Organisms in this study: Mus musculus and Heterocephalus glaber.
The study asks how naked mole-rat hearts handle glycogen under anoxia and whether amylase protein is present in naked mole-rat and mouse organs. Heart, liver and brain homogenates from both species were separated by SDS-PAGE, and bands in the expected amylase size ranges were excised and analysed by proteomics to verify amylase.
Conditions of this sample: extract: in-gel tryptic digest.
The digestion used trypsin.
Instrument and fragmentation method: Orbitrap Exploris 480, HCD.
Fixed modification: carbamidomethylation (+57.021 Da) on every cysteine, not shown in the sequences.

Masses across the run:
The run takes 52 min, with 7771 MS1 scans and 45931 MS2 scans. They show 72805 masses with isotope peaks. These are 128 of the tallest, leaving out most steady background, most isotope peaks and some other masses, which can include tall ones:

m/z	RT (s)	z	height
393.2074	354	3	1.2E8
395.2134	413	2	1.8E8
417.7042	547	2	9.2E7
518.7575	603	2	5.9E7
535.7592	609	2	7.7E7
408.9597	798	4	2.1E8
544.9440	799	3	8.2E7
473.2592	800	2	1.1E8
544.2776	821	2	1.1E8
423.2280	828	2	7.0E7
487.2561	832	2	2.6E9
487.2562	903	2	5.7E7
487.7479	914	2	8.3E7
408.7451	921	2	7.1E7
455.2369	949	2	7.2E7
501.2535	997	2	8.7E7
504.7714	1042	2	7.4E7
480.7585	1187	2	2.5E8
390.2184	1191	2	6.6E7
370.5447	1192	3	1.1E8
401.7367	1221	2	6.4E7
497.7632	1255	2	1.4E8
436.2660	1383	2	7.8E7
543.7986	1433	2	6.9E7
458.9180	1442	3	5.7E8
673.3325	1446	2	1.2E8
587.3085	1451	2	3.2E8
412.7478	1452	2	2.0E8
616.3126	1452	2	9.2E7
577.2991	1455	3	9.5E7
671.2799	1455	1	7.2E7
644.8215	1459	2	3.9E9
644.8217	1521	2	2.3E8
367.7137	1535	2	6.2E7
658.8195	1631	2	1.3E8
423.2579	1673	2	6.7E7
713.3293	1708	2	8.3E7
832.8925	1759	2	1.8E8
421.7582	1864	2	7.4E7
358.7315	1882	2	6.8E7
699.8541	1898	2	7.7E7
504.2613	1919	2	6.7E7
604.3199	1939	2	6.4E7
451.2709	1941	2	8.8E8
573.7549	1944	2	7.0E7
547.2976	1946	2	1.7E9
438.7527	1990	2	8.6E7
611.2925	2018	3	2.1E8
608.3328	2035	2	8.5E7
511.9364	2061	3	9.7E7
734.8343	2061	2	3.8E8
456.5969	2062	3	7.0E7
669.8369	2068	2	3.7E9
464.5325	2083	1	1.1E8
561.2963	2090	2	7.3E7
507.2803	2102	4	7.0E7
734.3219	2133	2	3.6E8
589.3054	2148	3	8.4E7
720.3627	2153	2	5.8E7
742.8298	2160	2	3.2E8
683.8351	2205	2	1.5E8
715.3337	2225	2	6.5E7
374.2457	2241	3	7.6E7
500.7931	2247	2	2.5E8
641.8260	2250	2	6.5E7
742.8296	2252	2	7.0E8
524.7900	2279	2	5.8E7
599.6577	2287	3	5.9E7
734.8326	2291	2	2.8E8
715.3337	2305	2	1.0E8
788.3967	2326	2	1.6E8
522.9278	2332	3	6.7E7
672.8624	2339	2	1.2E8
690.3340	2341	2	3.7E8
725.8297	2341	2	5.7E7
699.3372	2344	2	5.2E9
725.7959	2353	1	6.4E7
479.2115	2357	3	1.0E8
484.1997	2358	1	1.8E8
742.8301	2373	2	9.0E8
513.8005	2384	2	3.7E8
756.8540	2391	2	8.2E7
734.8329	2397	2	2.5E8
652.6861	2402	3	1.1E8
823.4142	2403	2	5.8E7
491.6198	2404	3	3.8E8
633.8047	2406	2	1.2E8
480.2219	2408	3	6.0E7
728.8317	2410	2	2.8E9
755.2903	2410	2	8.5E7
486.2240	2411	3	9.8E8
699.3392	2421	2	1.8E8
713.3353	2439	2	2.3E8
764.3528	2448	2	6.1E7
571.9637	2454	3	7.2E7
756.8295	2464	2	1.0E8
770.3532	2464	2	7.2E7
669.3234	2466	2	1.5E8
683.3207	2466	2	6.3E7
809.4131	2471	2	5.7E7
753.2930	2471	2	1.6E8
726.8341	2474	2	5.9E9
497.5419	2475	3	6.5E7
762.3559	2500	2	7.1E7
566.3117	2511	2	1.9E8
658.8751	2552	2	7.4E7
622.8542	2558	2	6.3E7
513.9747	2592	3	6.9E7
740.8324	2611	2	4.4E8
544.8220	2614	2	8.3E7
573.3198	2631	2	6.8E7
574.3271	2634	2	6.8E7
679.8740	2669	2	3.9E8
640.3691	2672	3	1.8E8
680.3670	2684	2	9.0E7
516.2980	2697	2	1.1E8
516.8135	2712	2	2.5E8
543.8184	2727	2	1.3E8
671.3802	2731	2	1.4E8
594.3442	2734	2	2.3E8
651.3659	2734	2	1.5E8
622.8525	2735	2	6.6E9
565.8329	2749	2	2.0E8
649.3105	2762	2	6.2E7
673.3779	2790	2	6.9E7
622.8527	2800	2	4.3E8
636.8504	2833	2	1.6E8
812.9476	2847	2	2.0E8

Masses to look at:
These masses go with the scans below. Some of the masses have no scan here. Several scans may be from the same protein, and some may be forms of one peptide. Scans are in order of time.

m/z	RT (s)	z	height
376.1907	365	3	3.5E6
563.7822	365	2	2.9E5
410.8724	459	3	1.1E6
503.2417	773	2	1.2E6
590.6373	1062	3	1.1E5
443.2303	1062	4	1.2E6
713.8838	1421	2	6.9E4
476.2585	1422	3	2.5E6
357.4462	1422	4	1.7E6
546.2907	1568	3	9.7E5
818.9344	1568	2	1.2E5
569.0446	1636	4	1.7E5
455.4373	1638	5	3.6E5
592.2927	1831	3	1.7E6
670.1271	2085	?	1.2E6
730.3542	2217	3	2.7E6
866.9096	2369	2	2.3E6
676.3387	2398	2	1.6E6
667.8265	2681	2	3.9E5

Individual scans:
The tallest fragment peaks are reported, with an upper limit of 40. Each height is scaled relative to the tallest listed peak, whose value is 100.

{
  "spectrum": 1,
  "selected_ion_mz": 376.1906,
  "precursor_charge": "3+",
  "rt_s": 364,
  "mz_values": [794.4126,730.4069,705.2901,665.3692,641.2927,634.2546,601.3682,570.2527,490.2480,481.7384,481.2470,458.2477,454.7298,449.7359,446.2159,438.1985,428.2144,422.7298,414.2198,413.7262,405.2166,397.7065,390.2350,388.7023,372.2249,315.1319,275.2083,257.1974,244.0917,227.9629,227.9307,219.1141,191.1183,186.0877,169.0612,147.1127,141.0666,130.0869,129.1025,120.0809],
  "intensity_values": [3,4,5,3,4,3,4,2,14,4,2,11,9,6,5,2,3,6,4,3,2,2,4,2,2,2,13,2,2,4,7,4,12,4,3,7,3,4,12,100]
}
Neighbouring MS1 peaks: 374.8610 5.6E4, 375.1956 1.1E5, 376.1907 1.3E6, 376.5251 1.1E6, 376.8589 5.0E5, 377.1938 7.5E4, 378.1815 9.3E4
Peptide candidates:
1. FANEM[+15.9949]KDKK: 0.99
From: Nebulette isoform X2 (Nebl, A0AAX6REK6, Heterocephalus glaber)
Assignments: 120.0809 Imm-F, 129.1025 y1-H2O, 130.0869 y1-NH3, 147.1127 y1, 186.0877 int AN, 191.1183 a2, 219.1141 b2, 244.0917 int NE, 257.1974 y2-H2O, 275.2083 y2, 315.1319 int ANE, 372.2249 y3-H2O, 388.7023 y6-H2O++, 390.2350 y3, 397.7065 y6++, 422.7298 y7-CH4SO++, 446.2159 y7-NH3++, 454.7298 y7++, 458.2477 y8-CH4SO++, 481.2470 y8-H2O++, 481.7384 y8-NH3++, 490.2480 y8++, 601.3682 y5-CH4SO, 665.3692 y5, 730.4069 y6-CH4SO, 794.4126 y6

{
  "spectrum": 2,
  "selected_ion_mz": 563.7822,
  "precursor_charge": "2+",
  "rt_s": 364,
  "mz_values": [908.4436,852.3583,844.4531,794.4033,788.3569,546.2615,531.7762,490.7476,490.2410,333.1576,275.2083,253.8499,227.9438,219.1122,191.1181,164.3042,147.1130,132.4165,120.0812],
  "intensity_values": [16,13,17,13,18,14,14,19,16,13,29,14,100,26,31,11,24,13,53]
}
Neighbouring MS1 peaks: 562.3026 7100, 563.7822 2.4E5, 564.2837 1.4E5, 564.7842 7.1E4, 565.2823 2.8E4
Same neutral mass as scan 1, in a different charge state and at about the same time. Shared peaks include that scan's b2, y1, y2, y6 and y8++.
Peptide candidates:
1. FANEM[+15.9949]KDKK: 0.99
From: Nebulette isoform X2 (Nebl, A0AAX6REK6, Heterocephalus glaber)
Assignments: 120.0812 Imm-F, 147.1130 y1, 191.1181 a2, 219.1122 b2, 275.2083 y2, 333.1576 b3, 490.2410 y8++, 490.7476 y8++ isotope, 788.3569 b7-CH4SO, 794.4033 y6, 844.4531 y7-CH4SO, 852.3583 b7, 908.4436 y7

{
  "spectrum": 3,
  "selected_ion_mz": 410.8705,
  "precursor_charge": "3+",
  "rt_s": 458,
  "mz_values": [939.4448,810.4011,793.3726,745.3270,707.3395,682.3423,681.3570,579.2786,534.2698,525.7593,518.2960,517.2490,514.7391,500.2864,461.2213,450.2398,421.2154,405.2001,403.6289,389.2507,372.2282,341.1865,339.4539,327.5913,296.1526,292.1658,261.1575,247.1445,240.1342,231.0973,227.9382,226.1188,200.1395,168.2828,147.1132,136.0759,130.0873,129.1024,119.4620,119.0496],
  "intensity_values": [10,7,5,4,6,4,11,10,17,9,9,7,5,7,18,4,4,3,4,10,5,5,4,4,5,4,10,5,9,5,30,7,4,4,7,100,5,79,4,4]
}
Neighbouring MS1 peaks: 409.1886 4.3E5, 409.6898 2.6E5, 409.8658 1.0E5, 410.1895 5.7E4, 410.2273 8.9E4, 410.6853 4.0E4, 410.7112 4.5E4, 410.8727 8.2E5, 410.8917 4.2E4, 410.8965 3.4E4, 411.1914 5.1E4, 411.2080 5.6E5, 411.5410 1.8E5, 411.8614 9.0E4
Peptide candidates:
1. YKEEYEKNK: 0.99
From: Nebulette isoform X2 (Nebl, A0AAX6REK6, Heterocephalus glaber)
Assignments: 129.1024 y1-H2O, 130.0873 y1-NH3, 136.0759 Imm-Y, 147.1132 y1, 261.1575 y2, 292.1658 b2, 341.1865 y5++, 372.2282 y3-NH3, 389.2507 y3, 405.2001 prec-NH3+++, 421.2154 b3, 461.2213 y7-H2O++, 500.2864 y4-H2O, 518.2960 y4, 525.7593 y8-NH3++, 534.2698 y8++, 681.3570 y5, 793.3726 y6-NH3, 810.4011 y6, 939.4448 y7

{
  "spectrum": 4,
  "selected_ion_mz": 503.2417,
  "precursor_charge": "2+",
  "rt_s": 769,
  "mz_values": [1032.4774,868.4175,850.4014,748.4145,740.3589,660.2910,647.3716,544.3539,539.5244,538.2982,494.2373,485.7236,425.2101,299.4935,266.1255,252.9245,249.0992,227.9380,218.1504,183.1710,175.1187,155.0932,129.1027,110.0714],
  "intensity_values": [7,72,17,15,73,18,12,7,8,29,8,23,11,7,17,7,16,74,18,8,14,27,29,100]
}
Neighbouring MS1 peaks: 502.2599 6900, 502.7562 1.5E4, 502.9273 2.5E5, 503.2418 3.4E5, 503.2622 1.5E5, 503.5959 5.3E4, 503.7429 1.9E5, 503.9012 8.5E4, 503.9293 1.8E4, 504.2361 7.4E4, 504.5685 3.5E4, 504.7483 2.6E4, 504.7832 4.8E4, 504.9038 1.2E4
Peptide candidates:
1. HQSDISYR: 0.99
From: Nebulette isoform X2 (Nebl, A0AAX6REK6, Heterocephalus glaber)
Assignments: 110.0714 Imm-H, 175.1187 y1, 249.0992 b2-NH3, 266.1255 b2, 425.2101 y3, 494.2373 prec-H2O++, 538.2982 y4, 740.3589 y6, 850.4014 y7-H2O, 868.4175 y7

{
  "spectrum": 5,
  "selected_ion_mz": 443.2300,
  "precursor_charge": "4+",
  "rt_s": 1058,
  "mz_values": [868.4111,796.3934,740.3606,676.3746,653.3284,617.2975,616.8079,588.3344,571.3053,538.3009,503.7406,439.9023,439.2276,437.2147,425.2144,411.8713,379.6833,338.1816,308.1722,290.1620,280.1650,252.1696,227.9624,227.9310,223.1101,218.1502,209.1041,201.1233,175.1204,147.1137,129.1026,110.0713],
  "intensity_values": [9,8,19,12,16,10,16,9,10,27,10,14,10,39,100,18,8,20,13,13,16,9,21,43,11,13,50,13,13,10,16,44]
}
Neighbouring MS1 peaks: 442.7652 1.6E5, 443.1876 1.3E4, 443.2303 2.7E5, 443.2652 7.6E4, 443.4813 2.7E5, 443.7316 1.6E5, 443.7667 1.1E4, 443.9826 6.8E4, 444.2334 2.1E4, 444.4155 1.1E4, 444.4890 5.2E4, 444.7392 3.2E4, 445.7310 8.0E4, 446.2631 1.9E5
Compared with scan 4, the neutral mass is about 764.42 Da heavier. The peaks in common include that scan's y1, y3, y4, y6 and y7.
Peptide candidates:
1. HAVEVTKHQSDISYR: 0.99
From: Nebulette isoform X2 (Nebl, A0AAX6REK6, Heterocephalus glaber)
Assignments: 110.0713 Imm-H, 175.1204 y1, 201.1233 int VT, 209.1041 b2, 290.1620 b3-H2O, 308.1722 b3, 338.1816 y2, 425.2144 y3, 437.2147 b4, 538.3009 y4, 616.8079 b11++, 653.3284 y5, 740.3606 y6, 868.4111 y7

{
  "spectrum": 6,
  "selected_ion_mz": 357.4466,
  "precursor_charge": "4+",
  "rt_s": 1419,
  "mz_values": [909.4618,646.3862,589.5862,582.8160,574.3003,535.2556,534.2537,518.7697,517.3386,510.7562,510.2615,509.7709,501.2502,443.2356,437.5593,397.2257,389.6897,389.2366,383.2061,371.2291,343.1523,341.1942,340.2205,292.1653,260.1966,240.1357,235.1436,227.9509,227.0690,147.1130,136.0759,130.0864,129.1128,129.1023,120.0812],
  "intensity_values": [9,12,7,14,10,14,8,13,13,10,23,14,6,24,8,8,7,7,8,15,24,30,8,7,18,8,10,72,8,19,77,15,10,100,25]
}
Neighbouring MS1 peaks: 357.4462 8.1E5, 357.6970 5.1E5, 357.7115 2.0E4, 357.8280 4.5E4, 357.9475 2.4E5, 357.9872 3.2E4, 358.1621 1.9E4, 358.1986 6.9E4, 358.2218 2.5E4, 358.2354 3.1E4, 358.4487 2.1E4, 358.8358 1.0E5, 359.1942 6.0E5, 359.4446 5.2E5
Peptide candidates:
1. VYKQDFEKEIK: 0.99
From: Nebulette isoform X2 (Nebl, A0AAX6REK6, Heterocephalus glaber)
Assignments: 120.0812 Imm-F, 129.1023 y1-H2O, 130.0864 y1-NH3, 136.0759 Imm-Y, 147.1130 y1, 235.1436 a2, 260.1966 y2, 292.1653 int YK, 371.2291 y3-H2O, 389.2366 y3, 397.2257 y6++, 443.2356 y10+++, 509.7709 y8-H2O++, 510.2615 y8-NH3++, 510.7562 b8-H2O++, 517.3386 y4, 518.7697 y8++, 534.2537 int FEKE, 535.2556 int YKQD, 574.3003 y9-NH3++, 582.8160 y9++, 646.3862 y5

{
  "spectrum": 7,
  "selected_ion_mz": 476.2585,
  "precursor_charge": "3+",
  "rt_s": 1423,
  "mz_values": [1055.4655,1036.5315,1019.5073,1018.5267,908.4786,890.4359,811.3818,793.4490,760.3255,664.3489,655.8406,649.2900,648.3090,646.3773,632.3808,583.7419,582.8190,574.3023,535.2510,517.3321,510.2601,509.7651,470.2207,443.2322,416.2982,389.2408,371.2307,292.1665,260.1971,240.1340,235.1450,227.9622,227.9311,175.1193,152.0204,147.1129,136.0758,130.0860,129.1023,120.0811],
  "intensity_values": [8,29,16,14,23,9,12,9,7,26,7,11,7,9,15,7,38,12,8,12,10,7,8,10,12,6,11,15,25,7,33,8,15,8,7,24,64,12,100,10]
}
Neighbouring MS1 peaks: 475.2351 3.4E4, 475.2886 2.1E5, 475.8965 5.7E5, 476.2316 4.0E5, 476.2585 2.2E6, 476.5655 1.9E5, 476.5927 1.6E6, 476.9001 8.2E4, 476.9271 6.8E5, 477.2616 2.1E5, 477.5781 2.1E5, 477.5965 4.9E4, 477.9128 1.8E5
The same neutral mass as scan 6, at another charge and at about the same time. The peaks in common include that scan's y1, y2, y3, y4, y5, y9++ and y10+++.
Peptide candidates:
1. VYKQDFEKEIK: 0.99
From: Nebulette isoform X2 (Nebl, A0AAX6REK6, Heterocephalus glaber)
Assignments: 120.0811 Imm-F, 129.1023 y1-H2O, 130.0860 y1-NH3, 136.0758 Imm-Y, 147.1129 y1, 235.1450 a2, 260.1971 y2, 292.1665 int YK, 371.2307 y3-H2O, 389.2408 y3, 443.2322 y10+++, 509.7651 y8-H2O++, 510.2601 y8-NH3++, 517.3321 y4, 535.2510 int YKQD, 574.3023 y9-NH3++, 582.8190 y9++, 646.3773 y5, 655.8406 y10-NH3++, 664.3489 y10++, 793.4490 y6, 908.4786 y7, 1018.5267 y8-H2O, 1019.5073 y8-NH3, 1036.5315 y8

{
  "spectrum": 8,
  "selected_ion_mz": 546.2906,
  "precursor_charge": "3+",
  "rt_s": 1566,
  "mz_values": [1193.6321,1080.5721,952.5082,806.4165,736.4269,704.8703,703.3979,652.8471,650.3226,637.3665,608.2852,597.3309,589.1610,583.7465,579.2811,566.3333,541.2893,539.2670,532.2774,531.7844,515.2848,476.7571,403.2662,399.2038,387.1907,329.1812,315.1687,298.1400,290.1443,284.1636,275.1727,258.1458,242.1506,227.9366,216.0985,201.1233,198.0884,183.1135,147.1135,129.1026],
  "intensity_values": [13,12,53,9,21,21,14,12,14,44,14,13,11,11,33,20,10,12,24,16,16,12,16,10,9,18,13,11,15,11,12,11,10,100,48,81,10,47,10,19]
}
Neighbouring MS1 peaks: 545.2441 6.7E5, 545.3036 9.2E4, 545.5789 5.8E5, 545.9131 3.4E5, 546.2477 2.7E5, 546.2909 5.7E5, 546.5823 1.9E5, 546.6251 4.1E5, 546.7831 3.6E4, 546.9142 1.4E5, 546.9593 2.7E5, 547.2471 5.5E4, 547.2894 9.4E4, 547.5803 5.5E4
Peptide candidates:
1. EVSQLQSEVAYKQK: 0.99
From: Nebulette isoform X2 (Nebl, A0AAX6REK6, Heterocephalus glaber)
Assignments: 129.1026 y1-H2O, 147.1135 y1, 198.0884 int SQ-H2O, 201.1233 a2, 216.0985 int SQ, 242.1506 int QL, 258.1458 y2-NH3, 275.1727 y2, 298.1400 b3-H2O, 315.1687 int VSQ, 329.1812 int SQL, 403.2662 y3, 476.7571 y8++, 531.7844 y9-H2O++, 532.2774 y9-NH3++, 566.3333 y4, 597.3309 y10++, 637.3665 y5, 652.8471 y11-NH3++, 704.8703 y12++, 736.4269 y6, 952.5082 y8, 1080.5721 y9, 1193.6321 y10

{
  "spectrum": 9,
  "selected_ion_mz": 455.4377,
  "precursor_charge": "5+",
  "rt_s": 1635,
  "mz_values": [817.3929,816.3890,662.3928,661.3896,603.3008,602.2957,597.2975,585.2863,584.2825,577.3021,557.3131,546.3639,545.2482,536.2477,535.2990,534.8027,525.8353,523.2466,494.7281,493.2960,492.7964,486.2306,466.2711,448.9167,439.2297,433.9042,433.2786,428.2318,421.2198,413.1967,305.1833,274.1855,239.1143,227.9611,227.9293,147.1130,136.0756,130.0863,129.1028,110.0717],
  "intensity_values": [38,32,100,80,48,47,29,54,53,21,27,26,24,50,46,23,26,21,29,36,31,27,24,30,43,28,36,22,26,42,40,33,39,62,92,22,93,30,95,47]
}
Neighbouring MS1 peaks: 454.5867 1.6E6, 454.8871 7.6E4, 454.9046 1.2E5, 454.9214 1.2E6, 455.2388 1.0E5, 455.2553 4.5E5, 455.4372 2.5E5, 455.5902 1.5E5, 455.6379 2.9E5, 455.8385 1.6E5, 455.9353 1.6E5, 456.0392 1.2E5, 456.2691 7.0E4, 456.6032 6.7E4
Peptide candidates:
1. DVRDTHTYTAELDRPDIKK: 0.90
From: Nebulette isoform X2 (Nebl, A0AAX6REK6, Heterocephalus glaber)
Assignments: 110.0717 Imm-H, 129.1028 y1-H2O, 130.0863 y1-NH3, 136.0756 Imm-Y, 147.1130 y1, 413.1967 b7++, 486.2306 b4, 492.7964 y8++, 493.2960 y8++ isotope, 494.7281 b8++, 536.2477 b9-H2O++, 545.2482 b9++, 557.3131 y9++
Further peaks fit a co-eluting peptide: HTLSYVDIKTGK/3 at m/z 454.59, with 239.1143 b2, 305.1833 y3, 433.2786 y4, 439.2297 b4, 546.3639 y5, 602.2957 b5, 661.3896 y6, 816.3890 b7

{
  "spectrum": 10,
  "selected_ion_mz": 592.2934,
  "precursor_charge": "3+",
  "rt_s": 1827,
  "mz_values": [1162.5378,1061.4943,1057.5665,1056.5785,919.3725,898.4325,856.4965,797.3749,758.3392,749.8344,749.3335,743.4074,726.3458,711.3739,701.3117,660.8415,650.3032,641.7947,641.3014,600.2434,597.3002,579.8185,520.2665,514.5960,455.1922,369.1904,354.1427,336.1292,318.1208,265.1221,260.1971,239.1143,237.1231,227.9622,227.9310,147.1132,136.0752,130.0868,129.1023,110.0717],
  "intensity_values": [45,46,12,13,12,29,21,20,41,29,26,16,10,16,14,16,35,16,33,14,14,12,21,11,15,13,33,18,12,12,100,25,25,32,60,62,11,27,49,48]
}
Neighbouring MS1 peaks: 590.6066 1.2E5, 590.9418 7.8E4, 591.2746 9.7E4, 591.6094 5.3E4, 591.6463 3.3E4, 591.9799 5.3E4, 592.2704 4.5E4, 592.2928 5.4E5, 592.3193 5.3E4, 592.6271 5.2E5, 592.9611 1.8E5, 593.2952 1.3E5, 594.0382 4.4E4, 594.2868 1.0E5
Peptide candidates:
1. DTHTYTAELDRPDIK: 0.99
From: Nebulette isoform X2 (Nebl, A0AAX6REK6, Heterocephalus glaber)
Assignments: 110.0717 Imm-H, 129.1023 y1-H2O, 130.0868 y1-NH3, 136.0752 Imm-Y, 147.1132 y1, 239.1143 int TH, 260.1971 y2, 336.1292 b3-H2O, 354.1427 b3, 369.1904 int DRP, 455.1922 b4, 520.2665 y9-NH3++, 600.2434 b5-H2O, 660.8415 y11++, 711.3739 y12++, 743.4074 y6, 749.3335 b13-H2O++, 749.8344 b13-NH3++, 758.3392 b13++, 856.4965 y7, 919.3725 b8, 1056.5785 y9

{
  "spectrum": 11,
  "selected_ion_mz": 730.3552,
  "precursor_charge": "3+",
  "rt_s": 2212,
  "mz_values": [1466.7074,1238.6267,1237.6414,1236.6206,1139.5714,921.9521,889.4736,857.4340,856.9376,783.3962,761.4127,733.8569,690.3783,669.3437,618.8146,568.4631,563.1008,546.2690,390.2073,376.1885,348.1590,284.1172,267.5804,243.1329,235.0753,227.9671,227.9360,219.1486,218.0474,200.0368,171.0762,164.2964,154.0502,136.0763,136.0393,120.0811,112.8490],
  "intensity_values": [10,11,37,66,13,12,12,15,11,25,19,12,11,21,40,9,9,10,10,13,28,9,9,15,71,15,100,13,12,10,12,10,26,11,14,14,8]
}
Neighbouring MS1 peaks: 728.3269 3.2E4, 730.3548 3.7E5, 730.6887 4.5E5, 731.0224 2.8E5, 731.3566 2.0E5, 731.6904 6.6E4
Peptide candidates:
1. SM[+15.9949]LEFVETPSYQASKEAQK: 0.99
From: Nebulette isoform X2 (Nebl, A0AAX6REK6, Heterocephalus glaber)
Assignments: 120.0811 Imm-F, 136.0763 Imm-Y, 171.0762 b2-CH4SO, 235.0753 b2, 243.1329 int LE, 348.1590 b3, 376.1885 int EFV, 618.8146 y11++, 669.3437 y12++, 690.3783 y6, 733.8569 y13++, 761.4127 y7, 783.3962 y14++, 856.9376 y15++, 857.4340 y15++ isotope, 889.4736 y8, 1139.5714 y10, 1236.6206 y11, 1466.7074 y13

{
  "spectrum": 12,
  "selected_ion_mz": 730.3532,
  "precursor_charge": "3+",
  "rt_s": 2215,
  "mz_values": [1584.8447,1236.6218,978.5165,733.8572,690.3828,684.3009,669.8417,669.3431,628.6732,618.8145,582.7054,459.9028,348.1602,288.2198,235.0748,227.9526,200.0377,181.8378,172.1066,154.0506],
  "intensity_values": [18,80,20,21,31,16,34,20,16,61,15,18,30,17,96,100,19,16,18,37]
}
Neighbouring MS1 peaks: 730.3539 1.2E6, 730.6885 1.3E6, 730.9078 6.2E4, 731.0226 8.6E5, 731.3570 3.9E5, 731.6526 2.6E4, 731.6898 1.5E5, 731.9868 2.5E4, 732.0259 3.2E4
The same precursor as scan 11 and at about the same time. Recurring here: scan 11's b2, b3, y6, y11, y11++, y12++ and y13++.
Peptide candidates:
1. SM[+15.9949]LEFVETPSYQASKEAQK: 0.90
From: Nebulette isoform X2 (Nebl, A0AAX6REK6, Heterocephalus glaber)
Assignments: 235.0748 b2, 348.1602 b3, 618.8145 y11++, 669.3431 y12++, 690.3828 y6, 733.8572 y13++, 1236.6218 y11

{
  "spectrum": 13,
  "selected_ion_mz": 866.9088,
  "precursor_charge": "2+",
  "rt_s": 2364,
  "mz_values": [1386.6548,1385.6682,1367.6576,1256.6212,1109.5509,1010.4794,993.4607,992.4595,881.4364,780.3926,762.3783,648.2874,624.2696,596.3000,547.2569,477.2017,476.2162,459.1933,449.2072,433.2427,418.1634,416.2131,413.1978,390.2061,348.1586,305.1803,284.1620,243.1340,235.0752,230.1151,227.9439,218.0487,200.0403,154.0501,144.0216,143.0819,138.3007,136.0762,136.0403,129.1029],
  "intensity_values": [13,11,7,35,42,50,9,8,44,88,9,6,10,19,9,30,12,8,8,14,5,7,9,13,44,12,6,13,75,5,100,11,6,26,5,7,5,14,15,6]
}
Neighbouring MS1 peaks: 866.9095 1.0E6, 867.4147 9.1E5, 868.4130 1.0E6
Relative to scan 12, the neutral mass is about 456.23 Da lighter. The peaks in common include that scan's b2 and b3. Shifted by that mass: that scan's y11 to 780.3926 (y7 here).
Peptide candidates:
1. SM[+15.9949]LEFVETPSYQASK: 0.99
From: Nebulette isoform X2 (Nebl, A0AAX6REK6, Heterocephalus glaber)
Assignments: 129.1029 y1-H2O, 136.0762 Imm-Y, 235.0752 b2, 243.1340 int LE, 284.1620 b3-CH4SO, 305.1803 y3, 348.1586 b3, 416.2131 y4-NH3, 433.2427 y4, 449.2072 a4, 459.1933 b4-H2O, 476.2162 int PSYQ, 477.2017 b4, 596.3000 y5, 624.2696 b5, 762.3783 y7-H2O, 780.3926 y7, 881.4364 y8, 992.4595 y9-H2O, 993.4607 y9-NH3, 1010.4794 y9, 1109.5509 y10, 1256.6212 y11, 1367.6576 y12-H2O, 1385.6682 y12

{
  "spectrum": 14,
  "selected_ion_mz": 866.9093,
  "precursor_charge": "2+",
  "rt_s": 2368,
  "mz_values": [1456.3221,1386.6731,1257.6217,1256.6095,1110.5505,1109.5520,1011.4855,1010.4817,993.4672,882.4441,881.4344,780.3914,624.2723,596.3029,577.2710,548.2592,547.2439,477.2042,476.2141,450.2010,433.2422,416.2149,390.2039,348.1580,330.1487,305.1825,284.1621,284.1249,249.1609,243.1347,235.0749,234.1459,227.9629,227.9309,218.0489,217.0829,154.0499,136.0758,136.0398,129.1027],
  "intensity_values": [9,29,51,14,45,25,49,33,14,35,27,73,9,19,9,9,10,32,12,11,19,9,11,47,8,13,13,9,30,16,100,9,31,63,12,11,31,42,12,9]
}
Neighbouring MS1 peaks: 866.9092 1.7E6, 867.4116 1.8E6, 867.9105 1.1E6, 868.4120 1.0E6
Same precursor as scan 13 and at about the same time. The peaks in common include that scan's y3, y4, y5, y7, y8, y9, y10 and y11.
Peptide candidates:
1. SM[+15.9949]LEFVETPSYQASK: 0.99
From: Nebulette isoform X2 (Nebl, A0AAX6REK6, Heterocephalus glaber)
Assignments: 129.1027 y1-H2O, 136.0758 Imm-Y, 234.1459 y2, 235.0749 b2, 243.1347 int LE, 284.1621 b3-CH4SO, 305.1825 y3, 330.1487 b3-H2O, 348.1580 b3, 390.2039 int LEF, 416.2149 y4-NH3, 433.2422 y4, 450.2010 int SYQA, 476.2141 int PSYQ, 477.2042 b4, 596.3029 y5, 624.2723 b5, 780.3914 y7, 881.4344 y8, 1010.4817 y9, 1109.5520 y10, 1256.6095 y11

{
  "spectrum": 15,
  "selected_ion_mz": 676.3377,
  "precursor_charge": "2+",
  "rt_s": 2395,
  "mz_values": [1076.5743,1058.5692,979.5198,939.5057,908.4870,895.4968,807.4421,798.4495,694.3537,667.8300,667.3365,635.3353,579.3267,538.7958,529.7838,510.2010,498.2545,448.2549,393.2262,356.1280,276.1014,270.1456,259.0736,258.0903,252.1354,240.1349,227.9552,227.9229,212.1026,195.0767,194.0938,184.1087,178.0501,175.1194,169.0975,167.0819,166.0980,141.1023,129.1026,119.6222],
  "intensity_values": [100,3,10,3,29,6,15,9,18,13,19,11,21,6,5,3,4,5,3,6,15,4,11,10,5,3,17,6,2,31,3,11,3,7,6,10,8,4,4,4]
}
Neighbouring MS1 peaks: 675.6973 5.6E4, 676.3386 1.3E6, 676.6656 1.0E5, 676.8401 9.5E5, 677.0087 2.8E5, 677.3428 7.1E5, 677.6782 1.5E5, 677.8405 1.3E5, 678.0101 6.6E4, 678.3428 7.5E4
Peptide candidates:
1. QM[+15.9949]PATIDSVFAR: 0.99
From: Nebulette isoform X2 (Nebl, A0AAX6REK6, Heterocephalus glaber)
Assignments: 141.1023 int PA-CO, 169.0975 int PA, 175.1194 y1, 212.1026 b2-CH4SO, 252.1354 int PAT-H2O, 258.0903 b2-H2O, 259.0736 b2-NH3, 270.1456 int PAT, 276.1014 b2, 356.1280 b3-NH3, 393.2262 y3, 498.2545 int PATID, 529.7838 y10-H2O++, 538.7958 y10++, 579.3267 y5, 667.3365 prec-H2O++, 667.8300 prec-NH3++, 694.3537 y6, 807.4421 y7, 908.4870 y8, 979.5198 y9, 1058.5692 y10-H2O, 1076.5743 y10

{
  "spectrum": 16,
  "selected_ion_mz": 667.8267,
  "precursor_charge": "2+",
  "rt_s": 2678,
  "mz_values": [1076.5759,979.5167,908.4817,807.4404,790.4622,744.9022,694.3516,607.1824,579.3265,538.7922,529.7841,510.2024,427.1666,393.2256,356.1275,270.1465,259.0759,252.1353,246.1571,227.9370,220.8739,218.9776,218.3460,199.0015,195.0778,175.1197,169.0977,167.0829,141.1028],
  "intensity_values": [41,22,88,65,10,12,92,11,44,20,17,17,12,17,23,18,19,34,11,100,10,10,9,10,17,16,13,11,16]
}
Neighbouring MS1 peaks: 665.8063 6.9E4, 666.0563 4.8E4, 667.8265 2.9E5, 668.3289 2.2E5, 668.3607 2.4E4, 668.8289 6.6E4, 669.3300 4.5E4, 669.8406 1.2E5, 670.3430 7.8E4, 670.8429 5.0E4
Against scan 15, this peptide measures about 17.02 Da lighter. The peaks in common include scan 15's y3, y5, y6, y7, y8, y9, y10 and y10++. Moved by the same mass: scan 15's b2 to 259.0759.
Peptide candidates:
1. [-17.0265]-QM[+15.9949]PATIDSVFAR: 0.99
From: Nebulette isoform X2 (Nebl, A0AAX6REK6, Heterocephalus glaber)
Assignments: 141.1028 int PA-CO, 169.0977 int PA, 175.1197 y1, 195.0778 b2-CH4SO, 246.1571 y2, 252.1353 int PAT-H2O, 259.0759 b2, 270.1465 int PAT, 356.1275 b3, 393.2256 y3, 427.1666 b4, 510.2024 b5-H2O, 529.7841 y10-H2O++, 538.7922 y10++, 579.3265 y5, 694.3516 y6, 807.4404 y7, 908.4817 y8, 979.5167 y9, 1076.5759 y10

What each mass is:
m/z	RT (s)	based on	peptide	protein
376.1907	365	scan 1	FANEM[+15.9949]KDKK	Nebl
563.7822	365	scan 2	FANEM[+15.9949]KDKK	Nebl
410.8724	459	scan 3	YKEEYEKNK	Nebl
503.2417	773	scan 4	HQSDISYR	Nebl
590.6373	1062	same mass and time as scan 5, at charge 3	HAVEVTKHQSDISYR	Nebl
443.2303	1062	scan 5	HAVEVTKHQSDISYR	Nebl
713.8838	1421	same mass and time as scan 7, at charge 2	VYKQDFEKEIK	Nebl
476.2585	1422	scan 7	VYKQDFEKEIK	Nebl
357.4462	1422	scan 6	VYKQDFEKEIK	Nebl
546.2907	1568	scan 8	EVSQLQSEVAYKQK	Nebl
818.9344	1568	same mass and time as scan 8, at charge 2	EVSQLQSEVAYKQK	Nebl
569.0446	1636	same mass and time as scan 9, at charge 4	DVRDTHTYTAELDRPDIKK	Nebl
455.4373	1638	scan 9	DVRDTHTYTAELDRPDIKK	Nebl
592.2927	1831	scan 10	DTHTYTAELDRPDIK	Nebl
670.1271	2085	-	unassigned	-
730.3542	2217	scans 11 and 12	SM[+15.9949]LEFVETPSYQASKEAQK	Nebl
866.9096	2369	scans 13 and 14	SM[+15.9949]LEFVETPSYQASK	Nebl
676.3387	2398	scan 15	QM[+15.9949]PATIDSVFAR	Nebl
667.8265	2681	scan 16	[-17.0265]-QM[+15.9949]PATIDSVFAR	Nebl

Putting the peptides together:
- Scans 1, 2, 3, 4, 5, 6, 7, 8, 9, 10, 11, 12, 13, 14, 15 and 16: 11 peptides of Nebulette isoform X2 (Nebl, A0AAX6REK6, Heterocephalus glaber). These scans cover residues 105-130, 151-165, 167-185, 236-244, 340-348, 351-369 and 375-385 of its 984 residues.